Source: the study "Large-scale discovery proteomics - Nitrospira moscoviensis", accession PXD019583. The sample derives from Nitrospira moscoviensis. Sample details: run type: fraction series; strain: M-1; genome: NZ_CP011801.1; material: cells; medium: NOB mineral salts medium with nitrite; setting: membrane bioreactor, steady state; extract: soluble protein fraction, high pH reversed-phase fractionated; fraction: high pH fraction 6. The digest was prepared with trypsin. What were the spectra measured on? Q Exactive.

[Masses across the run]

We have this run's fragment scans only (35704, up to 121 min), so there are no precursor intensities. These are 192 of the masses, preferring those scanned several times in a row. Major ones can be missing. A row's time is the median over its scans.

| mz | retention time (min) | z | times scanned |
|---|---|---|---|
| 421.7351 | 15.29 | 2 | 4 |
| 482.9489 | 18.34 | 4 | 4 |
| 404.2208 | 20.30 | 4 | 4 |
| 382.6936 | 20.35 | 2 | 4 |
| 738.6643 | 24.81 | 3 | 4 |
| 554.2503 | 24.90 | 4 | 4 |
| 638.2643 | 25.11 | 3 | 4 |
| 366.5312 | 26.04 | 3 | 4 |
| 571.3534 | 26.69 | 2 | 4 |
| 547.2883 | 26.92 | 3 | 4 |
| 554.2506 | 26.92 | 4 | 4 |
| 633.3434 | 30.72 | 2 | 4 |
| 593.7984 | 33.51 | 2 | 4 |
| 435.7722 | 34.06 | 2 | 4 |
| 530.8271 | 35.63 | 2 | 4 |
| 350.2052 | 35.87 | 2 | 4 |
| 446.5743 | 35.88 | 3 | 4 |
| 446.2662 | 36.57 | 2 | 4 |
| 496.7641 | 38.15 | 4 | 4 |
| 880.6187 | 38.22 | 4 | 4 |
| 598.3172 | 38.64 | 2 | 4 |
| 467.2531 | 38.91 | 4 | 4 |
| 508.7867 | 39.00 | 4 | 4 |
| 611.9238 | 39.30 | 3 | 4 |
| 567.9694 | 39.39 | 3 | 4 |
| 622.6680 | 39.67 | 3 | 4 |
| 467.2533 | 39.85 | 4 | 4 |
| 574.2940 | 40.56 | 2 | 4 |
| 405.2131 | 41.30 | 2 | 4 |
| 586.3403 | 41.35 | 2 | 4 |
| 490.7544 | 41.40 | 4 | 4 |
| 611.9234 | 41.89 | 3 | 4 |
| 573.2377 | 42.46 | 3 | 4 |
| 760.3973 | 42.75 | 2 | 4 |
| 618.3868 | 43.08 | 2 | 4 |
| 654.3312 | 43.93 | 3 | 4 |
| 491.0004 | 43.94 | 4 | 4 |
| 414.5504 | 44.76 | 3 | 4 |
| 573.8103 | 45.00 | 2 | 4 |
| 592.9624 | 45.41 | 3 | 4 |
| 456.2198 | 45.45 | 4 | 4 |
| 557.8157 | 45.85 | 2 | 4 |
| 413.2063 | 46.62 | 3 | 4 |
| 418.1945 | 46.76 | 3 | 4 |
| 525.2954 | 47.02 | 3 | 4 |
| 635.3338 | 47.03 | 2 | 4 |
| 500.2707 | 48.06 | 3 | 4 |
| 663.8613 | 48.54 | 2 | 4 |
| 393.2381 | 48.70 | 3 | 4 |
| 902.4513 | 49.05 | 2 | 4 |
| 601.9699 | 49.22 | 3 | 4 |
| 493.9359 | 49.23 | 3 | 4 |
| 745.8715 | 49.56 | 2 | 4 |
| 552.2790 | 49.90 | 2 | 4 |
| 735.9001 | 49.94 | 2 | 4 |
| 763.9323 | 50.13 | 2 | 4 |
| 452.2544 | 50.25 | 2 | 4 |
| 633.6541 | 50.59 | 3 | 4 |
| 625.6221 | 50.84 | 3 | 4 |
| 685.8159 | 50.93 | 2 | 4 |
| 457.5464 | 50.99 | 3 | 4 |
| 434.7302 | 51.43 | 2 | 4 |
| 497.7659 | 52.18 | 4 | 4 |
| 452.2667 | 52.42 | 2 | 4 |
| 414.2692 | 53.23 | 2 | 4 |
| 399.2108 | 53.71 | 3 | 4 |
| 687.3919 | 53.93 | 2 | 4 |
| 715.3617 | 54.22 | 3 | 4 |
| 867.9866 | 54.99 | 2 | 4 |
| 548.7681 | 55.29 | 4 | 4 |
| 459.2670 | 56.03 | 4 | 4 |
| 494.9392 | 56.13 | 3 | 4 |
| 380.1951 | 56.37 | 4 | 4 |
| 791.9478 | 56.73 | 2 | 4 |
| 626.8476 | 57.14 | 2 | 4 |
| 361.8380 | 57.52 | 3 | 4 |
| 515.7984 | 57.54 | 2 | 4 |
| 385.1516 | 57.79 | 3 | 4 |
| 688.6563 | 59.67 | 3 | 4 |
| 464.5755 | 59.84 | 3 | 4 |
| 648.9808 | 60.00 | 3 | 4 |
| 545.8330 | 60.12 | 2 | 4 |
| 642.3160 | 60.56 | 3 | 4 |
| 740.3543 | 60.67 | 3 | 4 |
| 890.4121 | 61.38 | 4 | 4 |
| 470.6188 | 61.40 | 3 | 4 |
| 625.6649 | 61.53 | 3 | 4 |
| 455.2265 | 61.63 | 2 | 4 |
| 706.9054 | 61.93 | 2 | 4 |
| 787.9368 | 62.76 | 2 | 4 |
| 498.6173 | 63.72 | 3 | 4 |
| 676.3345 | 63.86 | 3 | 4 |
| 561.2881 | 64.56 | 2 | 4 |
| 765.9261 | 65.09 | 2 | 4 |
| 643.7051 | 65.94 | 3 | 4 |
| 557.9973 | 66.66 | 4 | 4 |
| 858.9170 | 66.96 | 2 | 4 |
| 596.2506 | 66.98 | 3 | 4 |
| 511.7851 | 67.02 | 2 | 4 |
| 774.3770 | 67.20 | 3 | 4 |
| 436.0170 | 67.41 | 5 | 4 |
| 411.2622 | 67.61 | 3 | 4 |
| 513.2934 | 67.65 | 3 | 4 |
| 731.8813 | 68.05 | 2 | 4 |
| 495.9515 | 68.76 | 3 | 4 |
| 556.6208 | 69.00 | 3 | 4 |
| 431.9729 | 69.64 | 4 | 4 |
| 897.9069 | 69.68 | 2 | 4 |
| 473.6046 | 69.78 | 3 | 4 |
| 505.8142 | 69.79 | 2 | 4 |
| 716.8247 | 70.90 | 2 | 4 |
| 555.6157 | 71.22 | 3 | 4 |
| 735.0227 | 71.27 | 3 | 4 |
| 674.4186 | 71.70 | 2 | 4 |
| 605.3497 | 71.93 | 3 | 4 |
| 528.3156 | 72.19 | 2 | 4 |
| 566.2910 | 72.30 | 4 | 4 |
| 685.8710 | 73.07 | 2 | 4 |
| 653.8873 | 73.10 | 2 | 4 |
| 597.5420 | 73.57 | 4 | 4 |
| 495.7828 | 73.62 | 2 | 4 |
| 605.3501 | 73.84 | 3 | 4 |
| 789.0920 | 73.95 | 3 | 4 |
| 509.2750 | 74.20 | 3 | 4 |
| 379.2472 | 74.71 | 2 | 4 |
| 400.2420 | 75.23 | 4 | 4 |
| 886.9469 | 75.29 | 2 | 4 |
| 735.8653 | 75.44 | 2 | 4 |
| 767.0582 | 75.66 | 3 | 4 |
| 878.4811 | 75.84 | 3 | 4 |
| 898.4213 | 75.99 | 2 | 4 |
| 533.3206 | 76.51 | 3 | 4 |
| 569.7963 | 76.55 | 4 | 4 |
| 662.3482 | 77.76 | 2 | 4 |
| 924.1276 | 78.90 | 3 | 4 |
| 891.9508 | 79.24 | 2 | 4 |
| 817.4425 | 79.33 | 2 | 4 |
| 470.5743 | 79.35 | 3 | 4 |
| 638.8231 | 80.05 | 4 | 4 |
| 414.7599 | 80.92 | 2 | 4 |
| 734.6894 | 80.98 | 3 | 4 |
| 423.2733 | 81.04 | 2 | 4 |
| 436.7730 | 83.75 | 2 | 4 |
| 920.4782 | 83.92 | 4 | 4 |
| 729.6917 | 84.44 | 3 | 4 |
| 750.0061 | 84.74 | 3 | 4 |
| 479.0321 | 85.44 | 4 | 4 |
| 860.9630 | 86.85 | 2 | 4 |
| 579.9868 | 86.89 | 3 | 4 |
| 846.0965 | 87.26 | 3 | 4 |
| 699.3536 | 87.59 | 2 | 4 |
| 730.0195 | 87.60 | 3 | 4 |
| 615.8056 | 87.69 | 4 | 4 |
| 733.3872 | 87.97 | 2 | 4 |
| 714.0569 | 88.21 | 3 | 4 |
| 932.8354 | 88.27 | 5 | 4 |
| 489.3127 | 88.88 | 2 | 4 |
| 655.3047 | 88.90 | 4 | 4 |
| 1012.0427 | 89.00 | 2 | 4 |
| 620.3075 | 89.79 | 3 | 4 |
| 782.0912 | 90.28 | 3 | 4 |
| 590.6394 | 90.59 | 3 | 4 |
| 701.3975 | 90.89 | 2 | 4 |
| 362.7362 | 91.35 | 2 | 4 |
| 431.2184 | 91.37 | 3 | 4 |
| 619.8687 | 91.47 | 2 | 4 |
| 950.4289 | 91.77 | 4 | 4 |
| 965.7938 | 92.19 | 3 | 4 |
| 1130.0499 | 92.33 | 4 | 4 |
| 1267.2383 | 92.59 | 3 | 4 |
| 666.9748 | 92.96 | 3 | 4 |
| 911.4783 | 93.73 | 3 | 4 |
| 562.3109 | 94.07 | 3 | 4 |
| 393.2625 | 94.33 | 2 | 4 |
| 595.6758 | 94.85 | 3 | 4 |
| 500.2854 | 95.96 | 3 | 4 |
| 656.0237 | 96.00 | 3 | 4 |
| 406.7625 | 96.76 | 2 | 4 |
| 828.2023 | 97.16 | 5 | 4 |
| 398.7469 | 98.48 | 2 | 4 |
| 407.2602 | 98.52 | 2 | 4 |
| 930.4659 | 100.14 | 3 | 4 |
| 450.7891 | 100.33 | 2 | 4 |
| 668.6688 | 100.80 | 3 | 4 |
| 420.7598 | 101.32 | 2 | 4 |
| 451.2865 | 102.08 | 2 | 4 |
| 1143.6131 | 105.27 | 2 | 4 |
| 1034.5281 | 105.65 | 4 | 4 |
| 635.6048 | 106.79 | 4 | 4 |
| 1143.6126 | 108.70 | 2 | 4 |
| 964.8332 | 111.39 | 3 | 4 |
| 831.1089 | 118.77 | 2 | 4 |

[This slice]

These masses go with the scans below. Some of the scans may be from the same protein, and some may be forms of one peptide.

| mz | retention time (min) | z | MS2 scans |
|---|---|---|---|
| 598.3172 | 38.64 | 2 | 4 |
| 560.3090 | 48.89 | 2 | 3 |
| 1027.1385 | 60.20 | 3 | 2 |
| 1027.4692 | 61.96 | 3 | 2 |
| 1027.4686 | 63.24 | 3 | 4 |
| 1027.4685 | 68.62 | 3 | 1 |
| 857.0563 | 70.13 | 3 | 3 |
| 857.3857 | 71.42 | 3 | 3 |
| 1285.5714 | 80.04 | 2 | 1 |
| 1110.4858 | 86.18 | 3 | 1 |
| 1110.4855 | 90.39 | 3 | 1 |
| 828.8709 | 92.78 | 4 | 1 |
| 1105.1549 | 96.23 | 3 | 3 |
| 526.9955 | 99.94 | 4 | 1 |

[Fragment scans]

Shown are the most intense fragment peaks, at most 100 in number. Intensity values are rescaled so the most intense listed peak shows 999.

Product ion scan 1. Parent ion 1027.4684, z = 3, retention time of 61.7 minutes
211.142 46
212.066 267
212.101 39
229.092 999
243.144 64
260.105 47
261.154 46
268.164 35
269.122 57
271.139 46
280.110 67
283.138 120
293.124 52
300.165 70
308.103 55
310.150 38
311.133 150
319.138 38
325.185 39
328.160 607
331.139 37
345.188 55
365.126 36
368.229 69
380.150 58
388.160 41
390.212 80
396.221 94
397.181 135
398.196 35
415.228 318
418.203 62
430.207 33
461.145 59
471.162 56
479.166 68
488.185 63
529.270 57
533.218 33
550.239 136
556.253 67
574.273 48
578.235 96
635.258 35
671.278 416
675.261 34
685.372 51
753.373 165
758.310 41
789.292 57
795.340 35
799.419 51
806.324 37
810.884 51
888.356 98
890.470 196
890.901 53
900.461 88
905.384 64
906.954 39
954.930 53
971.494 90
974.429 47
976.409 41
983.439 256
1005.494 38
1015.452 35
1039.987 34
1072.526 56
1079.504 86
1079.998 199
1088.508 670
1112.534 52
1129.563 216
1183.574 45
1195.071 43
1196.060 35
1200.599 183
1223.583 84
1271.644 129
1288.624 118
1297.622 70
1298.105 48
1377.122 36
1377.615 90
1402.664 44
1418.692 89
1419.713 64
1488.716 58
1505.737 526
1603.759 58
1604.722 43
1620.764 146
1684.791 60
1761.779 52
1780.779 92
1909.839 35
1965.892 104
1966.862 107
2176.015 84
Possible sequences: {"NNVC[Carbamidomethyl]FGGGVPIGGAC[Carbamidomethyl]N[Deamidated]SFAAGTATNRNPGNK": "high"}
Assigned peaks:
mz,ion
211.142,int PI
212.066,b(2)-17
212.101,int NP
229.092,b(2)
243.144,y(2)-18
260.105,int VC[Carbamidomethyl]
261.154,y(2)
268.164,int PIG
269.122,int NPG
271.139,int GGGV
280.110,int C[Carbamidomethyl]F-28
300.165,a(3)
308.103,int C[Carbamidomethyl]F
310.150,b(3)-18
311.133,b(3)-17
319.138,int FGGG
325.185,int PIGG
328.160,b(3)
365.126,int C[Carbamidomethyl]FG
396.221,int PIGGA
398.196,y(4)-17
415.228,y(4)
471.162,b(4)-17
488.185,b(4)
529.270,y(5)
556.253,int PIGGAC[Carbamidomethyl]
635.258,b(5)
675.261,b(6)-17
685.372,y(6)
753.373,y(15)^2
789.292,b(8)-17
799.419,y(7)
806.324,b(8)
810.884,y(16)^2
888.356,b(9)-17
890.901,y(17)^2
900.461,y(8)
905.384,b(9)
954.930,y(19)^2
971.494,y(9)
974.429,y(20)-18^2
983.439,y(20)^2
1039.987,y(21)^2
1079.504,y(22)-18^2
1079.998,y(22)-17^2
1088.508,y(22)^2
1112.534,y(11)-17
1129.563,y(11)
1183.574,y(12)-17
1195.071,y(25)^2
1200.599,y(12)
1223.583,y(26)^2
1271.644,y(13)
1377.122,y(28)^2
1377.615,y(28)^2 iso1
1418.692,y(14)
1488.716,y(15)-17
1505.737,y(15)
1620.764,y(16)
1780.779,y(17)
1965.892,y(20)
2176.015,y(22)

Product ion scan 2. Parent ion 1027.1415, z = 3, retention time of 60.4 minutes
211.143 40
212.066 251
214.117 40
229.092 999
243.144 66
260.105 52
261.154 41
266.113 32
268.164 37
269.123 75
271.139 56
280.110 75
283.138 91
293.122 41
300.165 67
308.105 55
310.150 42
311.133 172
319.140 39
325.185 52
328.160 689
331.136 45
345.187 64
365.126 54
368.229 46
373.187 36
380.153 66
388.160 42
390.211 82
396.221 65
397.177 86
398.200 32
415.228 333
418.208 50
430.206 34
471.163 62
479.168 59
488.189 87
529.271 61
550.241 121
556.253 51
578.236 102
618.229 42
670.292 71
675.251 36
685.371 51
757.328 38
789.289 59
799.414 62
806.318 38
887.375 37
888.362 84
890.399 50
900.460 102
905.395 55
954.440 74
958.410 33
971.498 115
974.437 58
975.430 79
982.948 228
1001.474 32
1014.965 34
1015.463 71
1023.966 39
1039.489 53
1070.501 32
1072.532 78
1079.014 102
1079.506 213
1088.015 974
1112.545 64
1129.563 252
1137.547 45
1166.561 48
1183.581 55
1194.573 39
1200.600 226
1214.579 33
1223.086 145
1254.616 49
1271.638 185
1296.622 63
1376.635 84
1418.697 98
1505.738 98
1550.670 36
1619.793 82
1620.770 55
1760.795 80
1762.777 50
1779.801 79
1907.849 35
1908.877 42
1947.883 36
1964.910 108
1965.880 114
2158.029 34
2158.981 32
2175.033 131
Relative to scan 1, this peptide measures about 0.98 Da lighter. Shared peaks include that scan's y(7), y(8), y(9), y(11), y(12), y(13), y(14) and y(15). Moved by the same mass, divided by the ion's charge: scan 1's y(16) to 1619.793, y(17) to 1779.801, y(17)^2 to 890.399, y(19)^2 to 954.440, y(20) to 1964.910.
Possible sequences: {"NNVC[Carbamidomethyl]FGGGVPIGGAC[Carbamidomethyl]NSFAAGTATNRNPGNK": "high"}
Assigned peaks:
mz,ion
211.143,int PI
212.066,b(2)-17
214.117,int NV
229.092,b(2)
243.144,y(2)-18
260.105,int VC[Carbamidomethyl]
261.154,y(2)
268.164,int PIG
269.123,int NPG
271.139,int GGGV
280.110,int C[Carbamidomethyl]F-28
300.165,a(3)
308.105,int C[Carbamidomethyl]F
310.150,b(3)-18
311.133,b(3)-17
319.140,int FGGG
325.185,int PIGG
328.160,b(3)
365.126,int C[Carbamidomethyl]FG
396.221,int PIGGA
398.200,y(4)-17
415.228,y(4)
471.163,b(4)-17
488.189,b(4)
529.271,y(5)
556.253,int PIGGAC[Carbamidomethyl]
618.229,b(5)-17
675.251,b(6)-17
685.371,y(6)
789.289,b(8)-17
799.414,y(7)
806.318,b(8)
887.375,b(9)-18
888.362,b(9)-17
890.399,y(17)^2
900.460,y(8)
905.395,b(9)
954.440,y(19)^2
971.498,y(9)
974.437,y(20)-17^2
982.948,y(20)^2
1039.489,y(21)^2
1072.532,y(10)
1079.014,y(22)-18^2
1079.506,y(22)-17^2
1088.015,y(22)^2
1112.545,y(11)-17
1129.563,y(11)
1137.547,y(23)^2
1183.581,y(12)-17
1194.573,y(25)^2
1200.600,y(12)
1214.579,y(26)-17^2
1223.086,y(26)^2
1254.616,y(13)-17
1271.638,y(13)
1296.622,y(27)^2
1376.635,y(28)^2
1418.697,y(14)
1505.738,y(15)
1619.793,y(16)
1762.777,y(17)-17
1779.801,y(17)
1907.849,y(19)
1947.883,y(20)-17
1964.910,y(20)
2175.033,y(22)

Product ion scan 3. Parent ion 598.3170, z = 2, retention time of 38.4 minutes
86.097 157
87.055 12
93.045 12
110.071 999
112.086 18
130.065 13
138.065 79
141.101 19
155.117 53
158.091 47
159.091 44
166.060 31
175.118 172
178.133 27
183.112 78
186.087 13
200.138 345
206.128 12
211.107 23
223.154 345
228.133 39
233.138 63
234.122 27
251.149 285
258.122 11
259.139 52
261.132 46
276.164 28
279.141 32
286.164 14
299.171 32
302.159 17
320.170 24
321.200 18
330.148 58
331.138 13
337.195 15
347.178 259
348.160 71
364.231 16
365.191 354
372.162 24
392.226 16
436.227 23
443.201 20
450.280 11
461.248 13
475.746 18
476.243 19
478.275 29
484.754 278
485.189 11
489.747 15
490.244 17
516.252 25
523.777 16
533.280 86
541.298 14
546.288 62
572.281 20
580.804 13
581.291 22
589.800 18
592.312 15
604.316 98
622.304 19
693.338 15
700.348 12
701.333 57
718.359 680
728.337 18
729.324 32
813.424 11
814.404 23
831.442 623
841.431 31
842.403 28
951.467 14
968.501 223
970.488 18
Possible sequences: {"NLHINAWATR": "high"}
Assigned peaks:
mz,ion
86.097,imm. L/I
87.055,a(1)
110.071,imm. H
112.086,imm. R-17
158.091,y(1)-17
159.091,imm. W
175.118,y(1)
186.087,int NA
200.138,a(2)
211.107,b(2)-17
223.154,int LH-28
228.133,b(2)
251.149,int LH
258.122,int AW
259.139,y(2)-17
276.164,y(2)
299.171,int INA
337.195,a(3)
347.178,b(3)-18
348.160,b(3)-17
364.231,int LHI
365.191,b(3)
372.162,int NAW
436.227,int HINA
443.201,int NAWA
450.280,a(4)
461.248,b(4)-17
475.746,y(8)-18^2
476.243,y(8)-17^2
478.275,b(4)
484.754,y(8)^2
516.252,y(4)-17
533.280,y(4)
541.298,y(9)^2
589.800,parent-17^2
592.312,b(5)
604.316,y(5)
700.348,y(6)-18
701.333,y(6)-17
718.359,y(6)
831.442,y(7)
951.467,y(8)-17
968.501,y(8)

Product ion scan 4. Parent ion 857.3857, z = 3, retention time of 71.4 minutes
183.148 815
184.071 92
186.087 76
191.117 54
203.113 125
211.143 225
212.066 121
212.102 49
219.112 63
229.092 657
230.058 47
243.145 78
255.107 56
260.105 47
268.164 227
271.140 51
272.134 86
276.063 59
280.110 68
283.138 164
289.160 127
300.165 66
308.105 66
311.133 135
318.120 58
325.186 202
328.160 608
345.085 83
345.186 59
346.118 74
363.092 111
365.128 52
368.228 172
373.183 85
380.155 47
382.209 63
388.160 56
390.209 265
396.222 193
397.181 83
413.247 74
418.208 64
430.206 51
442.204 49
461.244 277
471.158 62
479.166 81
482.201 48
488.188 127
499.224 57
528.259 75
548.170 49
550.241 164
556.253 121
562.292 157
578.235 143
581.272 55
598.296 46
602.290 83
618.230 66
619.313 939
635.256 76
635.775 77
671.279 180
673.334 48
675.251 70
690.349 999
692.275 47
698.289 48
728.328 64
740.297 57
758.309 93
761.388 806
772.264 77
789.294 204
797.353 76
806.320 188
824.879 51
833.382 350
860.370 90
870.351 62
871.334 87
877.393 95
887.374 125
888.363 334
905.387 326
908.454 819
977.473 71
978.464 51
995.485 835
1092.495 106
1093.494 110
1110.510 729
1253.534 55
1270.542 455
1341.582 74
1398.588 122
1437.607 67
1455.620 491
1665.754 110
Against scan 1, this peptide measures about 510.25 Da lighter. Shared peaks include that scan's b(2), b(3), b(4), b(5), b(8) and b(9). Shifted by that mass: scan 1's y(8) to 390.209 (y(3) here), y(9) to 461.244 (y(4) here), y(11) to 619.313 (y(6) here), y(12) to 690.349 (y(7) here), y(13) to 761.388 (y(8) here).
Possible sequences: {"NNVC[Carbamidomethyl]FGGGVPIGGAC[Carbamidomethyl]N[Deamidated]SFAAGTATNR": "high"}
Assigned peaks:
mz,ion
183.148,int PI-28
186.087,int GGA
191.117,int FA-28
211.143,int PI
212.066,b(2)-17
219.112,int FA
229.092,b(2)
260.105,int VC[Carbamidomethyl]
268.164,int PIG
271.140,int GGGV
272.134,y(2)-17
276.063,int C[Carbamidomethyl]N[Deamidated]
280.110,int C[Carbamidomethyl]F-28
289.160,y(2)
300.165,a(3)
308.105,int C[Carbamidomethyl]F
311.133,b(3)-17
325.186,int PIGG
328.160,b(3)
345.085,int C[Carbamidomethyl]N[Deamidated]S-18
346.118,int GGAC[Carbamidomethyl]
363.092,int C[Carbamidomethyl]N[Deamidated]S
365.128,int C[Carbamidomethyl]FG
373.183,y(3)-17
390.209,y(3)
396.222,int PIGGA
461.244,y(4)
471.158,b(4)-17
488.188,b(4)
556.253,int PIGGAC[Carbamidomethyl]
562.292,y(5)
602.290,y(6)-17
618.230,b(5)-17
619.313,y(6)
635.256,b(5)
635.775,y(12)^2
675.251,b(6)-17
690.349,y(7)
692.275,b(6)
761.388,y(8)
789.294,b(8)-17
806.320,b(8)
833.382,y(17)^2
877.393,a(9)
887.374,b(9)-18
888.363,b(9)-17
905.387,b(9)
908.454,y(9)
977.473,y(10)-18
978.464,y(10)-17
995.485,y(10)
1092.495,y(11)-18
1093.494,y(11)-17
1110.510,y(11)
1270.542,y(12)
1341.582,y(13)
1398.588,y(14)
1437.607,y(15)-18
1455.620,y(15)
1665.754,y(17)

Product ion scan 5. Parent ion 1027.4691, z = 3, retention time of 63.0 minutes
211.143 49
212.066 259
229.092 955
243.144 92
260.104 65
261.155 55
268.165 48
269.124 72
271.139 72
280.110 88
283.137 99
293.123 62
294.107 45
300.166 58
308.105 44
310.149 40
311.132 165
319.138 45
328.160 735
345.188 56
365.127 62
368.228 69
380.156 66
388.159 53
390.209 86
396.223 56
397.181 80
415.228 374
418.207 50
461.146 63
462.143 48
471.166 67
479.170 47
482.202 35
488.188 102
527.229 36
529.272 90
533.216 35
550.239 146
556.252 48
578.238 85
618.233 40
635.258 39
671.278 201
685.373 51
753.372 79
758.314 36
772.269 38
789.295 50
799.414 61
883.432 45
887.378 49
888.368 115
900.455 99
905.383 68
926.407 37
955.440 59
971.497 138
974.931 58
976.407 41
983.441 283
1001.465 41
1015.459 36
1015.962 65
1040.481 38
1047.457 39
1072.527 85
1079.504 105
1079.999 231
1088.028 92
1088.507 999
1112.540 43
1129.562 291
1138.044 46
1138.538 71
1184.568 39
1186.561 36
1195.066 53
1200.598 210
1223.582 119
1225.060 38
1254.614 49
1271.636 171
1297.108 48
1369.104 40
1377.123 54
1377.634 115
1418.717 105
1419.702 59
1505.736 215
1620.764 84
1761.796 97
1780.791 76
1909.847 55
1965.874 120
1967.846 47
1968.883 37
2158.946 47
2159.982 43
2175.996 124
Same precursor as scan 1. Recurring here: scan 1's y(17), y(20), y(20)^2, y(22), y(22)^2, y(25)^2, y(26)^2 and y(28)^2.
Possible sequences: {"NNVC[Carbamidomethyl]FGGGVPIGGAC[Carbamidomethyl]N[Deamidated]SFAAGTATNRNPGNK": "high"}
Assigned peaks:
mz,ion
211.143,int PI
212.066,b(2)-17
229.092,b(2)
243.144,y(2)-18
260.104,int VC[Carbamidomethyl]
261.155,y(2)
268.165,int PIG
269.124,int NPG
271.139,int GGGV
280.110,int C[Carbamidomethyl]F-28
300.166,a(3)
308.105,int C[Carbamidomethyl]F
310.149,b(3)-18
311.132,b(3)-17
319.138,int FGGG
328.160,b(3)
365.127,int C[Carbamidomethyl]FG
396.223,int PIGGA
415.228,y(4)
471.166,b(4)-17
488.188,b(4)
529.272,y(5)
556.252,int PIGGAC[Carbamidomethyl]
618.233,b(5)-17
635.258,b(5)
685.373,y(6)
753.372,y(15)^2
789.295,b(8)-17
799.414,y(7)
883.432,y(8)-17
887.378,b(9)-18
888.368,b(9)-17
900.455,y(8)
905.383,b(9)
971.497,y(9)
974.931,y(20)-17^2
983.441,y(20)^2
1079.504,y(22)-18^2
1079.999,y(22)-17^2
1088.507,y(22)^2
1112.540,y(11)-17
1129.562,y(11)
1138.044,y(23)^2
1138.538,y(23)^2 iso1
1186.561,y(25)-17^2
1195.066,y(25)^2
1200.598,y(12)
1223.582,y(26)^2
1254.614,y(13)-17
1271.636,y(13)
1297.108,y(27)^2
1377.123,y(28)^2
1377.634,y(28)^2 iso1
1418.717,y(14)
1505.736,y(15)
1620.764,y(16)
1780.791,y(17)
1965.874,y(20)
2175.996,y(22)

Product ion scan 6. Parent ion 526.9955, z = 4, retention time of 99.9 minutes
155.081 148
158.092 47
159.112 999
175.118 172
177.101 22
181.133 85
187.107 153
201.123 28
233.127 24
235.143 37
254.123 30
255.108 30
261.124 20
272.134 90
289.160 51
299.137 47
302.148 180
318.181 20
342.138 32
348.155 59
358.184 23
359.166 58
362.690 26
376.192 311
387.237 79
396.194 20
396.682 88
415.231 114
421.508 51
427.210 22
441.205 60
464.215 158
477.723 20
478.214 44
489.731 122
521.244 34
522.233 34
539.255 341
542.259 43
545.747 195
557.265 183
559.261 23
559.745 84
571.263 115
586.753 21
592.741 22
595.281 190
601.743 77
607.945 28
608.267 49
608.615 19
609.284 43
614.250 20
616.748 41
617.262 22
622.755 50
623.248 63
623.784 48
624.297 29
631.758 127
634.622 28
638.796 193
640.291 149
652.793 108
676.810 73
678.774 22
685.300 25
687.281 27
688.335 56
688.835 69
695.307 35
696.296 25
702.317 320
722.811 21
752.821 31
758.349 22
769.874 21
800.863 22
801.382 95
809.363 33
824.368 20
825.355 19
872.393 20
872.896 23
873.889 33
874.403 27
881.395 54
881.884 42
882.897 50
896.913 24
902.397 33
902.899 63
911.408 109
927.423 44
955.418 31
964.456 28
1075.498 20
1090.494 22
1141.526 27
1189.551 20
Possible sequences: {"SVPGFLIEPYYVYYSNR with a calcium ion in place of two protons (+37.947 Da); the site is not settled": "fairly high"}
Assigned peaks:
mz,ion
155.081,int PG
158.092,y(1)-17
159.112,a(2)
175.118,y(1)
187.107,b(2)
261.124,y(4)-18^2
272.134,y(2)-17
289.160,y(2)
302.148,int PGF
318.181,int GFL
358.184,y(3)-18
359.166,y(3)-17
376.192,y(3)
415.231,int PGFL
521.244,y(4)-18
522.233,y(4)-17
539.255,y(4)
687.281,y(10)-18^2
695.307,int PGFLIE[Cation:Ca]
702.317,y(5)
752.821,y(11)^2
801.382,y(6)
809.363,y(12)^2
873.889,y(13)-18^2
882.897,y(13)^2
902.397,y(14)-18^2
902.899,y(14)-17^2
911.408,y(14)^2
964.456,y(7)
1141.526,b(10)

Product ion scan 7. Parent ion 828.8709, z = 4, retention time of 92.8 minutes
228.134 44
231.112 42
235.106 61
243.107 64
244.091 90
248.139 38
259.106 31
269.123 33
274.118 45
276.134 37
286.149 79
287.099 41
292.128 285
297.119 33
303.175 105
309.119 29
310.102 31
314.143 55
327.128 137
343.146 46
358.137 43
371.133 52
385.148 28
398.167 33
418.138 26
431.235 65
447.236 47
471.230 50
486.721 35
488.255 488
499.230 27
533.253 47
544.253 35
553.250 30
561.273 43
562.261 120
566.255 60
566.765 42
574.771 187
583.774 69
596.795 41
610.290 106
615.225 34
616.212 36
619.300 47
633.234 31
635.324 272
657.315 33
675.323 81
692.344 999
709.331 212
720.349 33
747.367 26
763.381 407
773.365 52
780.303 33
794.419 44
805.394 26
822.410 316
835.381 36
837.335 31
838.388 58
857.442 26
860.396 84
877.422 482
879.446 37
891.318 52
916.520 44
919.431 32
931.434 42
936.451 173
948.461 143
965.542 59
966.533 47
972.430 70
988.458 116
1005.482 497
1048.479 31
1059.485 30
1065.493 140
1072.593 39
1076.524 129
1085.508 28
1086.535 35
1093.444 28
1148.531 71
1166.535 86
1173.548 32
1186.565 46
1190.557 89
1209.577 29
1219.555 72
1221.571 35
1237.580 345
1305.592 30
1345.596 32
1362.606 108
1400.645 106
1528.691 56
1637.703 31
Possible sequences: {"KGNFDFINETAYQFGSMGDNAGANAGFGQQR": "high"}
Assigned peaks:
mz,ion
228.134,int IN
235.106,int AY
243.107,int NAG
244.091,int NE
248.139,int QF-28
276.134,int QF
286.149,y(2)-17
287.099,int GDN
292.128,int YQ
303.175,y(2)
314.143,int GQQ
358.137,int GDNA
418.138,int MGDN
431.235,y(3)
447.236,b(4)
471.230,y(4)-17
488.255,y(4)
533.253,b(9)^2
544.253,b(5)-18
562.261,b(5)
574.771,b(10)-18^2
583.774,b(10)^2
610.290,b(11)-18^2
619.300,b(11)^2
635.324,y(5)
675.323,y(6)-17
692.344,y(6)
709.331,b(6)
763.381,y(7)
794.419,a(7)
805.394,b(7)-17
822.410,b(7)
838.388,b(14)^2
860.396,y(8)-17
877.422,y(8)
919.431,b(8)-17
931.434,y(9)-17
936.451,b(8)
948.461,y(9)
988.458,y(10)-17
1005.482,y(10)
1048.479,b(9)-17
1059.485,y(11)-17
1065.493,b(9)
1076.524,y(11)
1148.531,b(10)-18
1166.535,b(10)
1173.548,y(12)-17
1190.557,y(12)
1209.577,a(11)
1219.555,b(11)-18
1237.580,b(11)
1305.592,y(13)
1345.596,y(14)-17
1362.606,y(14)
1400.645,b(12)
1528.691,b(13)
1637.703,y(17)

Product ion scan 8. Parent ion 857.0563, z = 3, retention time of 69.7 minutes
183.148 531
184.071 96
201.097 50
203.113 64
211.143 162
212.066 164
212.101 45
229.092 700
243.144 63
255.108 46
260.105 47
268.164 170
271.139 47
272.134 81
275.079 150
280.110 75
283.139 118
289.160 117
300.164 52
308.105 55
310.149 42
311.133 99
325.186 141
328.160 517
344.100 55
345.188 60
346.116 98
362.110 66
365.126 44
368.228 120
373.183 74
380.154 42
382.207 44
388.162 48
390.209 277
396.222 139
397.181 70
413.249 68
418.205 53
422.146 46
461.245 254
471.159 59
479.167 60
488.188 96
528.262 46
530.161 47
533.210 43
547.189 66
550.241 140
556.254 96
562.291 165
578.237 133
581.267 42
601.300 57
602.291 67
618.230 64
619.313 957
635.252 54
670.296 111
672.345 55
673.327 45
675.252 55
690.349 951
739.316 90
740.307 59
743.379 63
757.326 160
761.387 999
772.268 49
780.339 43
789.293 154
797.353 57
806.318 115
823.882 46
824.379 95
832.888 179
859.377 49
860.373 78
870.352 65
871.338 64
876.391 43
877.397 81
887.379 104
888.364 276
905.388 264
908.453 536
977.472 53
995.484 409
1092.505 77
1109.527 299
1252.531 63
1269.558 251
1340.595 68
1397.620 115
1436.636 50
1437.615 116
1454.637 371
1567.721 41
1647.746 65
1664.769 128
Relative to scan 4, this peptide measures about 0.99 Da lighter. The peaks in common include scan 4's y(3), y(4), y(5), y(6), y(7), y(8), y(9) and y(10). Moved by the same mass: scan 4's y(11) to 1109.527, y(12) to 1269.558, y(13) to 1340.595, y(14) to 1397.620, y(15) to 1454.637.
Possible sequences: {"NNVC[Carbamidomethyl]FGGGVPIGGAC[Carbamidomethyl]NSFAAGTATNR": "high"}
Assigned peaks:
mz,ion
183.148,int PI-28
201.097,a(2)
211.143,int PI
212.066,b(2)-17
229.092,b(2)
260.105,int VC[Carbamidomethyl]
268.164,int PIG
271.139,int GGGV
272.134,y(2)-17
275.079,int C[Carbamidomethyl]N
280.110,int C[Carbamidomethyl]F-28
289.160,y(2)
300.164,a(3)
308.105,int C[Carbamidomethyl]F
310.149,b(3)-18
311.133,b(3)-17
325.186,int PIGG
328.160,b(3)
344.100,int C[Carbamidomethyl]NS-18
346.116,int AC[Carbamidomethyl]N
362.110,int C[Carbamidomethyl]NS
365.126,int C[Carbamidomethyl]FG
373.183,y(3)-17
390.209,y(3)
396.222,int PIGGA
422.146,int C[Carbamidomethyl]FGG
461.245,y(4)
471.159,b(4)-17
488.188,b(4)
556.254,int PIGGAC[Carbamidomethyl]
562.291,y(5)
601.300,y(6)-18
602.291,y(6)-17
618.230,b(5)-17
619.313,y(6)
635.252,b(5)
672.345,y(7)-18
673.327,y(7)-17
675.252,b(6)-17
690.349,y(7)
743.379,y(8)-18
761.387,y(8)
789.293,b(8)-17
806.318,b(8)
823.882,y(17)-18^2
824.379,y(17)-17^2
832.888,y(17)^2
877.397,a(9)
887.379,b(9)-18
888.364,b(9)-17
905.388,b(9)
908.453,y(9)
977.472,y(10)-18
995.484,y(10)
1092.505,y(11)-17
1109.527,y(11)
1252.531,y(12)-17
1269.558,y(12)
1340.595,y(13)
1397.620,y(14)
1436.636,y(15)-18
1437.615,y(15)-17
1454.637,y(15)
1567.721,y(16)
1647.746,y(17)-17
1664.769,y(17)

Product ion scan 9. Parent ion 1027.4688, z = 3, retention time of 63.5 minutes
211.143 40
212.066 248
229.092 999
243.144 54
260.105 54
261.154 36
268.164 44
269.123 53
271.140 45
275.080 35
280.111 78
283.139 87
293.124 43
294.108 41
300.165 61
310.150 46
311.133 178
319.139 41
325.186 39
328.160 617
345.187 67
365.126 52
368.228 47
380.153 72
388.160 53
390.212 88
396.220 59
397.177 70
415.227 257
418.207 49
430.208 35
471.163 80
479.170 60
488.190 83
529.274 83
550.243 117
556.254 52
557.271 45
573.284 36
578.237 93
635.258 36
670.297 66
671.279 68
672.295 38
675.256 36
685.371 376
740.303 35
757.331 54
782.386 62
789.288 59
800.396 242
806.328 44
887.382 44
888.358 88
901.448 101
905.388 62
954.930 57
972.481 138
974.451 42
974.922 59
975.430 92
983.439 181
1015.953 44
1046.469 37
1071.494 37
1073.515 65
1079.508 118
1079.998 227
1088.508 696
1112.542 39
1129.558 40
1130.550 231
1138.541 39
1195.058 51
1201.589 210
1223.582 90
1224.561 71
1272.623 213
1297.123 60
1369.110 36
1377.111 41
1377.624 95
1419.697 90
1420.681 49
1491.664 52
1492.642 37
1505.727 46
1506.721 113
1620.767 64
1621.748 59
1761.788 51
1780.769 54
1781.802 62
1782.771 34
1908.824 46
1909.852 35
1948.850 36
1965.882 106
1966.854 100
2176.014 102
Same precursor as scan 5 and at about the same time. A modification may sit on another residue here, which would move the fragments between the two sites. Recurring here: that scan's y(16), y(20), y(20)^2, y(22), y(22)^2, y(25)^2, y(26)^2 and y(28)^2.
Possible sequences: {"NNVC[Carbamidomethyl]FGGGVPIGGAC[Carbamidomethyl]NSFAAGTATN[Deamidated]RNPGNK": "fairly high"}
Assigned peaks:
mz,ion
211.143,int PI
212.066,b(2)-17
229.092,b(2)
243.144,y(2)-18
260.105,int VC[Carbamidomethyl]
261.154,y(2)
268.164,int PIG
269.123,int NPG
271.140,int GGGV
275.080,int C[Carbamidomethyl]N
300.165,a(3)
310.150,b(3)-18
311.133,b(3)-17
319.139,int FGGG
325.186,int PIGG
328.160,b(3)
365.126,int C[Carbamidomethyl]FG
396.220,int PIGGA
415.227,y(4)
471.163,b(4)-17
488.190,b(4)
529.274,y(5)
556.254,int PIGGAC[Carbamidomethyl]
635.258,b(5)
675.256,b(6)-17
685.371,y(6)
789.288,b(8)-17
800.396,y(7)
806.328,b(8)
887.382,b(9)-18
888.358,b(9)-17
901.448,y(8)
905.388,b(9)
954.930,y(19)^2
972.481,y(9)
974.922,y(20)-17^2
975.430,y(20)-17^2 iso1
983.439,y(20)^2
1079.508,y(22)-18^2
1079.998,y(22)-17^2
1088.508,y(22)^2
1112.542,y(11)-18
1130.550,y(11)
1195.058,y(25)^2
1201.589,y(12)
1223.582,y(26)^2
1272.623,y(13)
1377.111,y(28)^2
1377.624,y(28)^2 iso1
1419.697,y(14)
1506.721,y(15)
1620.767,y(16)
1948.850,y(20)-17
1965.882,y(20)
2176.014,y(22)

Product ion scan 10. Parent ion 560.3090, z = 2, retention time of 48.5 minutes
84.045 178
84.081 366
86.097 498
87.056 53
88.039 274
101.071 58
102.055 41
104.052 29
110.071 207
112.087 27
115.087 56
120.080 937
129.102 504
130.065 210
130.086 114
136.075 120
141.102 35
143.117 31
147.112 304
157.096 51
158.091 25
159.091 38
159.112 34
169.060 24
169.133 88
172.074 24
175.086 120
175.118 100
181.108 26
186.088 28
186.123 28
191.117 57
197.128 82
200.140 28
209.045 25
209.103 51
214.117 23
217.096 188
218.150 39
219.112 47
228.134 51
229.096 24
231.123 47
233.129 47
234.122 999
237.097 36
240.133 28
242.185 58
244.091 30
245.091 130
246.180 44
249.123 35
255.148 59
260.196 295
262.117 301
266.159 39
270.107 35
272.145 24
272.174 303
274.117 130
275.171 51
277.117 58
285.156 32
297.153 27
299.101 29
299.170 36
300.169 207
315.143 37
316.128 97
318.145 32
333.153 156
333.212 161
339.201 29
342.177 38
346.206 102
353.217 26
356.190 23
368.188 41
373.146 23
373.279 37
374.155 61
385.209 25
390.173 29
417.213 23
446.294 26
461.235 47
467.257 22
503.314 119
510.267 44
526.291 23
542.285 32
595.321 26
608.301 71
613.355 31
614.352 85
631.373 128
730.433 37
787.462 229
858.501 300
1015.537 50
Possible sequences: {"NFAGVQGLSVK": "high"}
Assigned peaks:
mz,ion
84.045,imm. Q-17
84.081,imm. K-17
86.097,imm. L/I
87.056,a(1)
101.071,imm. Q
120.080,imm. F
129.102,y(1)-18
130.086,y(1)-17
147.112,y(1)
157.096,int GV
158.091,int QG-28
186.088,int QG
191.117,int FA-28
200.140,int VQ-28
219.112,int FA
228.134,int VQ
234.122,a(2)
245.091,b(2)-17
246.180,y(2)
262.117,b(2)
285.156,int GVQ
299.170,int QGL
315.143,b(3)-18
316.128,b(3)-17
333.153,b(3)
333.212,y(3)
342.177,int GVQG
356.190,int AGVQ
373.146,b(4)-17
390.173,b(4)
446.294,y(4)
503.314,y(5)
614.352,y(6)-17
631.373,y(6)
787.462,y(8)
858.501,y(9)

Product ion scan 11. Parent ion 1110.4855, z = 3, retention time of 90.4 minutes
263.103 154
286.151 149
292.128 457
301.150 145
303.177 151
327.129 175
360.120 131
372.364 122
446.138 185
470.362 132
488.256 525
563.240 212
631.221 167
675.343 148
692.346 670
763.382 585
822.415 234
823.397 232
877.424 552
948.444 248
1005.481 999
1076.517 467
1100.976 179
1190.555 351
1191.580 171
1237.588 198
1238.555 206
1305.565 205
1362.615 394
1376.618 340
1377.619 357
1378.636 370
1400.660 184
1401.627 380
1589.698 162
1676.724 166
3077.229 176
Compared with scan 7, this peptide measures about 16.98 Da heavier. Shared peaks include scan 7's y(4), y(6), y(7), y(8), y(10), y(11), y(12) and y(14).
Possible sequences: {"KGN[Deamidated]FDFINETAYQFGSM[Oxidation]GDNAGANAGFGQQR": "fairly high"}
Assigned peaks:
mz,ion
263.103,int N[Deamidated]F
286.151,y(2)-17
292.128,int YQ
301.150,b(3)
303.177,y(2)
488.256,y(4)
563.240,b(5)
692.346,y(6)
763.382,y(7)
823.397,b(7)
877.424,y(8)
1005.481,y(10)
1076.517,y(11)
1190.555,y(12)
1238.555,b(11)
1362.615,y(14)
1401.627,b(12)
1589.698,y(17)-64

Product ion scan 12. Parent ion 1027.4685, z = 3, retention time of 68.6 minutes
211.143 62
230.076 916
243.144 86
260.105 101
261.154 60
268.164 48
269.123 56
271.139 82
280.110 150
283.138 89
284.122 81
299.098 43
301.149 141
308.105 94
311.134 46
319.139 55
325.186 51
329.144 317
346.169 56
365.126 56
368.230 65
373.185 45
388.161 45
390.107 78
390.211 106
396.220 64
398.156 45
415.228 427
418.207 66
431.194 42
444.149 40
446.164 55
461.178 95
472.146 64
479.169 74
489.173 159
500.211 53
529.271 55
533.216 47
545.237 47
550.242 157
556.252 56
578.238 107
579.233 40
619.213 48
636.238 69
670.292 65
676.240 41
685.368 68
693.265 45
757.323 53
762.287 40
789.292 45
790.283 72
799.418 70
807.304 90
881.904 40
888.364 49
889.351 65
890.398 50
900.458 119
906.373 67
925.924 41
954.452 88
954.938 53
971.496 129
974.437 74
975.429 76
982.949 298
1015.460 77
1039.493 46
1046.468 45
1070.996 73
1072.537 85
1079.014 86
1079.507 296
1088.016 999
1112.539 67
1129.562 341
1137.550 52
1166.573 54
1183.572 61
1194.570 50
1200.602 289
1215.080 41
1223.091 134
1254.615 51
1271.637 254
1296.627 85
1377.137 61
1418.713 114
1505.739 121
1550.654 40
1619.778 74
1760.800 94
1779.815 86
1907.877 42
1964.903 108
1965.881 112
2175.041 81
Same precursor as scan 1, but 7 min later. A modification may sit on another residue here, which would move the fragments between the two sites. Shared peaks include that scan's y(7), y(8), y(9), y(11), y(12), y(13), y(14) and y(15).
Possible sequences: {"NN[Deamidated]VC[Carbamidomethyl]FGGGVPIGGAC[Carbamidomethyl]NSFAAGTATNRNPGNK": "fairly high", "N[Deamidated]NVC[Carbamidomethyl]FGGGVPIGGAC[Carbamidomethyl]NSFAAGTATNRNPGNK": "very low"}
The doubt is over which residue is modified.
Assigned peaks for the leading candidate:
mz,ion
211.143,int PI
230.076,b(2)
243.144,y(2)-18
260.105,int VC[Carbamidomethyl]
261.154,y(2)
268.164,int PIG
269.123,int NPG
271.139,int GGGV
280.110,int C[Carbamidomethyl]F-28
301.149,a(3)
308.105,int C[Carbamidomethyl]F
311.134,b(3)-18
319.139,int FGGG
325.186,int PIGG
329.144,b(3)
365.126,int C[Carbamidomethyl]FG
396.220,int PIGGA
415.228,y(4)
461.178,a(4)
472.146,b(4)-17
489.173,b(4)
529.271,y(5)
556.252,int PIGGAC[Carbamidomethyl]
619.213,b(5)-17
636.238,b(5)
676.240,b(6)-17
685.368,y(6)
693.265,b(6)
789.292,b(8)-18
790.283,b(8)-17
799.418,y(7)
807.304,b(8)
881.904,y(17)-17^2
888.364,b(9)-18
889.351,b(9)-17
890.398,y(17)^2
900.458,y(8)
906.373,b(9)
925.924,y(18)^2
954.452,y(19)^2
971.496,y(9)
974.437,y(20)-17^2
982.949,y(20)^2
1039.493,y(21)^2
1072.537,y(10)
1079.014,y(22)-18^2
1079.507,y(22)-17^2
1088.016,y(22)^2
1112.539,y(11)-17
1129.562,y(11)
1137.550,y(23)^2
1183.572,y(12)-17
1194.570,y(25)^2
1200.602,y(12)
1223.091,y(26)^2
1254.615,y(13)-17
1271.637,y(13)
1296.627,y(27)^2
1418.713,y(14)
1505.739,y(15)
1619.778,y(16)
1779.815,y(17)
1907.877,y(19)
1964.903,y(20)
2175.041,y(22)

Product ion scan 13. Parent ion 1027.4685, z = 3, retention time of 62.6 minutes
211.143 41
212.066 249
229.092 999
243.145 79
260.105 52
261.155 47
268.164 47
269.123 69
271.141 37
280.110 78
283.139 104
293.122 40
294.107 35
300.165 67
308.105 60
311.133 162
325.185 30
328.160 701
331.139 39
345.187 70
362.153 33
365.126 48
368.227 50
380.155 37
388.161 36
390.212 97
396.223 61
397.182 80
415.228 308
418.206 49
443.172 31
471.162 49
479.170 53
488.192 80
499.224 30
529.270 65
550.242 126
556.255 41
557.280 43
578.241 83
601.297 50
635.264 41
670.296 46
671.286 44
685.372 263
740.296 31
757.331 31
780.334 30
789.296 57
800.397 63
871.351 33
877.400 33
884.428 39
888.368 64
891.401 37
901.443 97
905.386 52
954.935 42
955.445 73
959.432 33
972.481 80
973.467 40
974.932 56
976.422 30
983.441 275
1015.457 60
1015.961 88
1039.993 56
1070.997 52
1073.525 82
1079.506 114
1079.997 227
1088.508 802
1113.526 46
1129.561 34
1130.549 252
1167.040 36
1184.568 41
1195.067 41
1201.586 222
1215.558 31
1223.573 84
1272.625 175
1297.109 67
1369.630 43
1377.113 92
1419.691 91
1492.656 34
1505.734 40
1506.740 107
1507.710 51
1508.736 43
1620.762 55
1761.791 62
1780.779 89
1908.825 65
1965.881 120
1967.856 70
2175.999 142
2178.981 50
The same precursor as scan 12, but 6 min earlier. A modification may sit on another residue here, which would move the fragments between the two sites. The peaks in common include that scan's y(2), y(4), y(5) and y(6).
Possible sequences: {"NNVC[Carbamidomethyl]FGGGVPIGGAC[Carbamidomethyl]NSFAAGTATN[Deamidated]RNPGNK": "high"}
Assigned peaks:
mz,ion
211.143,int PI
212.066,b(2)-17
229.092,b(2)
243.145,y(2)-18
260.105,int VC[Carbamidomethyl]
261.155,y(2)
268.164,int PIG
269.123,int NPG
271.141,int GGGV
280.110,int C[Carbamidomethyl]F-28
300.165,a(3)
308.105,int C[Carbamidomethyl]F
311.133,b(3)-17
325.185,int PIGG
328.160,b(3)
365.126,int C[Carbamidomethyl]FG
396.223,int PIGGA
415.228,y(4)
471.162,b(4)-17
488.192,b(4)
529.270,y(5)
556.255,int PIGGAC[Carbamidomethyl]
601.297,y(12)^2
685.372,y(6)
789.296,b(8)-17
800.397,y(7)
877.400,a(9)
888.368,b(9)-17
901.443,y(8)
905.386,b(9)
954.935,y(19)^2
955.445,y(19)^2 iso1
972.481,y(9)
974.932,y(20)-17^2
983.441,y(20)^2
1073.525,y(10)
1079.506,y(22)-18^2
1079.997,y(22)-17^2
1088.508,y(22)^2
1113.526,y(11)-17
1130.549,y(11)
1184.568,y(12)-17
1195.067,y(25)^2
1201.586,y(12)
1223.573,y(26)^2
1272.625,y(13)
1297.109,y(27)^2
1377.113,y(28)^2
1419.691,y(14)
1620.762,y(16)
1780.779,y(17)
1965.881,y(20)
2175.999,y(22)

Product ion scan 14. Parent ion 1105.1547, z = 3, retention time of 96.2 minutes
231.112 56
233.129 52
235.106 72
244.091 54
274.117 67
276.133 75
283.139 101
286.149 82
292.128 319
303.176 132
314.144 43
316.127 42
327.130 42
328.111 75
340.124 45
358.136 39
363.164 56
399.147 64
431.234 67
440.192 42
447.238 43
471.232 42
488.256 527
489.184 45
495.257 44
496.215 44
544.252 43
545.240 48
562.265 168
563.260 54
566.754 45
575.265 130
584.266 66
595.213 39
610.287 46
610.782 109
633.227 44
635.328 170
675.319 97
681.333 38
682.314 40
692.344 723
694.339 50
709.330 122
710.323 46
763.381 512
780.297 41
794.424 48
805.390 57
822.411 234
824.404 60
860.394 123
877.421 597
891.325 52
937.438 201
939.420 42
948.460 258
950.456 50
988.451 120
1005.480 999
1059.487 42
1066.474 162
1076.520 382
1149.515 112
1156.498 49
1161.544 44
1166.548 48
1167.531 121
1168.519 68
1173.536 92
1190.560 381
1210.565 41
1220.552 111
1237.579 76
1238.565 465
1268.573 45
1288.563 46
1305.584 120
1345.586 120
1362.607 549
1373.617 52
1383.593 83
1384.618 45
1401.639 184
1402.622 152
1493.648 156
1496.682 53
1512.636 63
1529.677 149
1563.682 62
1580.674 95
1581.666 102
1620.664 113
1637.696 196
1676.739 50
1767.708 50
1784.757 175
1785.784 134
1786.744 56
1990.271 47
Compared with scan 7, the neutral mass is about 0.99 Da heavier. Recurring here: that scan's y(8), y(9), y(10), y(11), y(12), y(13), y(14) and y(17). Moved by the same mass, divided by the ion's charge: that scan's b(8) to 937.438, b(9) to 1066.474, b(10) to 1167.531, b(10)^2 to 584.266, b(11) to 1238.565.
Possible sequences: {"KGNFDFIN[Deamidated]ETAYQFGSMGDNAGANAGFGQQR": "high"}
Assigned peaks:
mz,ion
235.106,int AY
276.133,int QF
283.139,b(3)-17
286.149,y(2)-17
292.128,int YQ
303.176,y(2)
314.144,int GQQ
358.136,int GDNA
363.164,int AYQ
431.234,y(3)
447.238,b(4)
471.232,y(4)-17
488.256,y(4)
496.215,int YQFG
544.252,b(5)-18
545.240,b(5)-17
562.265,b(5)
575.265,b(10)-18^2
584.266,b(10)^2
610.782,b(11)-18^2
635.328,y(5)
675.319,y(6)-17
681.333,a(6)
692.344,y(6)
709.330,b(6)
763.381,y(7)
805.390,b(7)-17
822.411,b(7)
860.394,y(8)-17
877.421,y(8)
937.438,b(8)
948.460,y(9)
988.451,y(10)-17
1005.480,y(10)
1059.487,y(11)-17
1066.474,b(9)
1076.520,y(11)
1149.515,b(10)-18
1167.531,b(10)
1173.536,y(12)-17
1190.560,y(12)
1210.565,a(11)
1220.552,b(11)-18
1238.565,b(11)
1288.563,y(13)-17
1305.584,y(13)
1345.586,y(14)-17
1362.607,y(14)
1401.639,b(12)
1493.648,y(15)
1529.677,b(13)
1580.674,y(16)
1581.666,y(16) iso1
1620.664,y(17)-17
1637.696,y(17)
1676.739,b(14)
1784.757,y(18)

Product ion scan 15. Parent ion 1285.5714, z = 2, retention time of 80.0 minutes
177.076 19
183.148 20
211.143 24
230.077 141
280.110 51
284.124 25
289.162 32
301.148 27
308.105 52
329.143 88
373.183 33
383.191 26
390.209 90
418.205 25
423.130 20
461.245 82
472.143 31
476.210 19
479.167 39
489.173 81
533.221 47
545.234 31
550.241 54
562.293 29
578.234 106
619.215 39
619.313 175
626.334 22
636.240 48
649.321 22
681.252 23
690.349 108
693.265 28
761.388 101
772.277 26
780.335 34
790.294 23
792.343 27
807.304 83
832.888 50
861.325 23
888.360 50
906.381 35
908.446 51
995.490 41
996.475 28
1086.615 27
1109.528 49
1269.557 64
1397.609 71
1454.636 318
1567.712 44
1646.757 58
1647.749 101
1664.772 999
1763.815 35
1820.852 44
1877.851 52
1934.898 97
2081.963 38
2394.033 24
Same neutral mass as scan 4, in a different charge state, but 9 min later. A modification may sit on another residue here, which would move the fragments between the two sites. Shared peaks include that scan's y(3), y(4), y(5), y(6), y(7), y(8), y(9) and y(10).
Possible sequences: {"NN[Deamidated]VC[Carbamidomethyl]FGGGVPIGGAC[Carbamidomethyl]NSFAAGTATNR": "low", "N[Deamidated]NVC[Carbamidomethyl]FGGGVPIGGAC[Carbamidomethyl]NSFAAGTATNR": "low"}
The doubt is over which residue is modified.
Assigned peaks for the leading candidate:
mz,ion
183.148,int PI-28
211.143,int PI
230.077,b(2)
280.110,int C[Carbamidomethyl]F-28
289.162,y(2)
301.148,a(3)
308.105,int C[Carbamidomethyl]F
329.143,b(3)
373.183,y(3)-17
390.209,y(3)
461.245,y(4)
472.143,b(4)-17
489.173,b(4)
562.293,y(5)
619.215,b(5)-17
619.313,y(6)
636.240,b(5)
690.349,y(7)
693.265,b(6)
761.388,y(8)
807.304,b(8)
832.888,y(17)^2
888.360,b(9)-18
906.381,b(9)
908.446,y(9)
995.490,y(10)
1109.528,y(11)
1269.557,y(12)
1397.609,y(14)
1454.636,y(15)
1567.712,y(16)
1646.757,y(17)-18
1647.749,y(17)-17
1664.772,y(17)
1763.815,y(18)
1820.852,y(19)
1877.851,y(20)
1934.898,y(21)
2081.963,y(22)

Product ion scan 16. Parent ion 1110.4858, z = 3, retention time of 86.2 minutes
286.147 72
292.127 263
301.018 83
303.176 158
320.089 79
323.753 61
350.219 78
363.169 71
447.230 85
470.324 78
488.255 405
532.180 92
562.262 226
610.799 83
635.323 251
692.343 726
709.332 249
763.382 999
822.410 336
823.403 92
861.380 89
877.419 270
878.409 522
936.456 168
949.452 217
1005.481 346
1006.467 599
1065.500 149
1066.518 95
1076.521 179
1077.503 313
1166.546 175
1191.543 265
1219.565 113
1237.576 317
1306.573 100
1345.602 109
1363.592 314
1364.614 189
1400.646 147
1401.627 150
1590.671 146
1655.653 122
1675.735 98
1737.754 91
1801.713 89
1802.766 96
Same precursor as scan 11, but 4 min earlier. A modification may sit on another residue here, which would move the fragments between the two sites. The peaks in common include scan 11's y(2), y(4), y(6) and y(7).
Possible sequences: {"KGNFDFINETAYQFGSM[Oxidation]GDNAGAN[Deamidated]AGFGQQR": "high"}
Assigned peaks:
mz,ion
286.147,y(2)-17
292.127,int YQ
303.176,y(2)
320.089,int M[Oxidation]GD
447.230,b(4)
488.255,y(4)
562.262,b(5)
635.323,y(5)
692.343,y(6)
709.332,b(6)
763.382,y(7)
822.410,b(7)
861.380,y(8)-17
878.409,y(8)
936.456,b(8)
949.452,y(9)
1006.467,y(10)
1065.500,b(9)
1077.503,y(11)
1166.546,b(10)
1191.543,y(12)
1219.565,b(11)-18
1237.576,b(11)
1306.573,y(13)
1363.592,y(14)
1400.646,b(12)
1737.754,y(18)-64

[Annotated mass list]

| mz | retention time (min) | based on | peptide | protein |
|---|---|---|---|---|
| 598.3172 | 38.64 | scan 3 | NLHINAWATR | Alginate export domain-containing protein (A0A0K2GIM6) |
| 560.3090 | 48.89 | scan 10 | NFAGVQGLSVK | Alginate export domain-containing protein (A0A0K2GIM6) |
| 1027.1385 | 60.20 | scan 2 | NNVC[Carbamidomethyl]FGGGVPIGGAC[Carbamidomethyl]NSFAAGTATNRNPGNK | Alginate export domain-containing protein (A0A0K2GIM6) |
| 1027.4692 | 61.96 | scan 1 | NNVC[Carbamidomethyl]FGGGVPIGGAC[Carbamidomethyl]N[Deamidated]SFAAGTATNRNPGNK | Alginate export domain-containing protein (A0A0K2GIM6) |
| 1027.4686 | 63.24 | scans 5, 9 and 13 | NNVC[Carbamidomethyl]FGGGVPIGGAC[Carbamidomethyl]N[Deamidated]SFAAGTATNRNPGNK | Alginate export domain-containing protein (A0A0K2GIM6) |
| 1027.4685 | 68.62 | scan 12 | NN[Deamidated]VC[Carbamidomethyl]FGGGVPIGGAC[Carbamidomethyl]NSFAAGTATNRNPGNK (site uncertain) | Alginate export domain-containing protein (A0A0K2GIM6) |
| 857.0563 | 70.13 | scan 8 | NNVC[Carbamidomethyl]FGGGVPIGGAC[Carbamidomethyl]NSFAAGTATNR | Alginate export domain-containing protein (A0A0K2GIM6) |
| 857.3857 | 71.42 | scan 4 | NNVC[Carbamidomethyl]FGGGVPIGGAC[Carbamidomethyl]N[Deamidated]SFAAGTATNR | Alginate export domain-containing protein (A0A0K2GIM6) |
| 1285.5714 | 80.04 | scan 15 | NN[Deamidated]VC[Carbamidomethyl]FGGGVPIGGAC[Carbamidomethyl]NSFAAGTATNR (site uncertain) | Alginate export domain-containing protein (A0A0K2GIM6) |
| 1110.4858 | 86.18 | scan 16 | KGNFDFINETAYQFGSM[Oxidation]GDNAGAN[Deamidated]AGFGQQR | Alginate export domain-containing protein (A0A0K2GIM6) |
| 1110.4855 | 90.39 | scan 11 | KGN[Deamidated]FDFINETAYQFGSM[Oxidation]GDNAGANAGFGQQR | Alginate export domain-containing protein (A0A0K2GIM6) |
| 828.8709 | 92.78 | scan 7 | KGNFDFINETAYQFGSMGDNAGANAGFGQQR | Alginate export domain-containing protein (A0A0K2GIM6) |
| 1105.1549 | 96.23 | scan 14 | KGNFDFIN[Deamidated]ETAYQFGSMGDNAGANAGFGQQR | Alginate export domain-containing protein (A0A0K2GIM6) |
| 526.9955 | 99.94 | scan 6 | SVPGFLIEPYYVYYSNR and a calcium ion in place of two protons (+37.947 Da), position not fixed by the fragments | Alginate export domain-containing protein (A0A0K2GIM6) |

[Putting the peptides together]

- Scans 1, 2, 3, 4, 5, 6, 7, 8, 9, 10, 11, 12, 13, 14, 15 and 16: 6 peptides of Alginate export domain-containing protein (NITMOv2_4425, A0A0K2GIM6). These scans cover residues 91-121, 206-216, 306-322 and 354-394 of its 568 residues.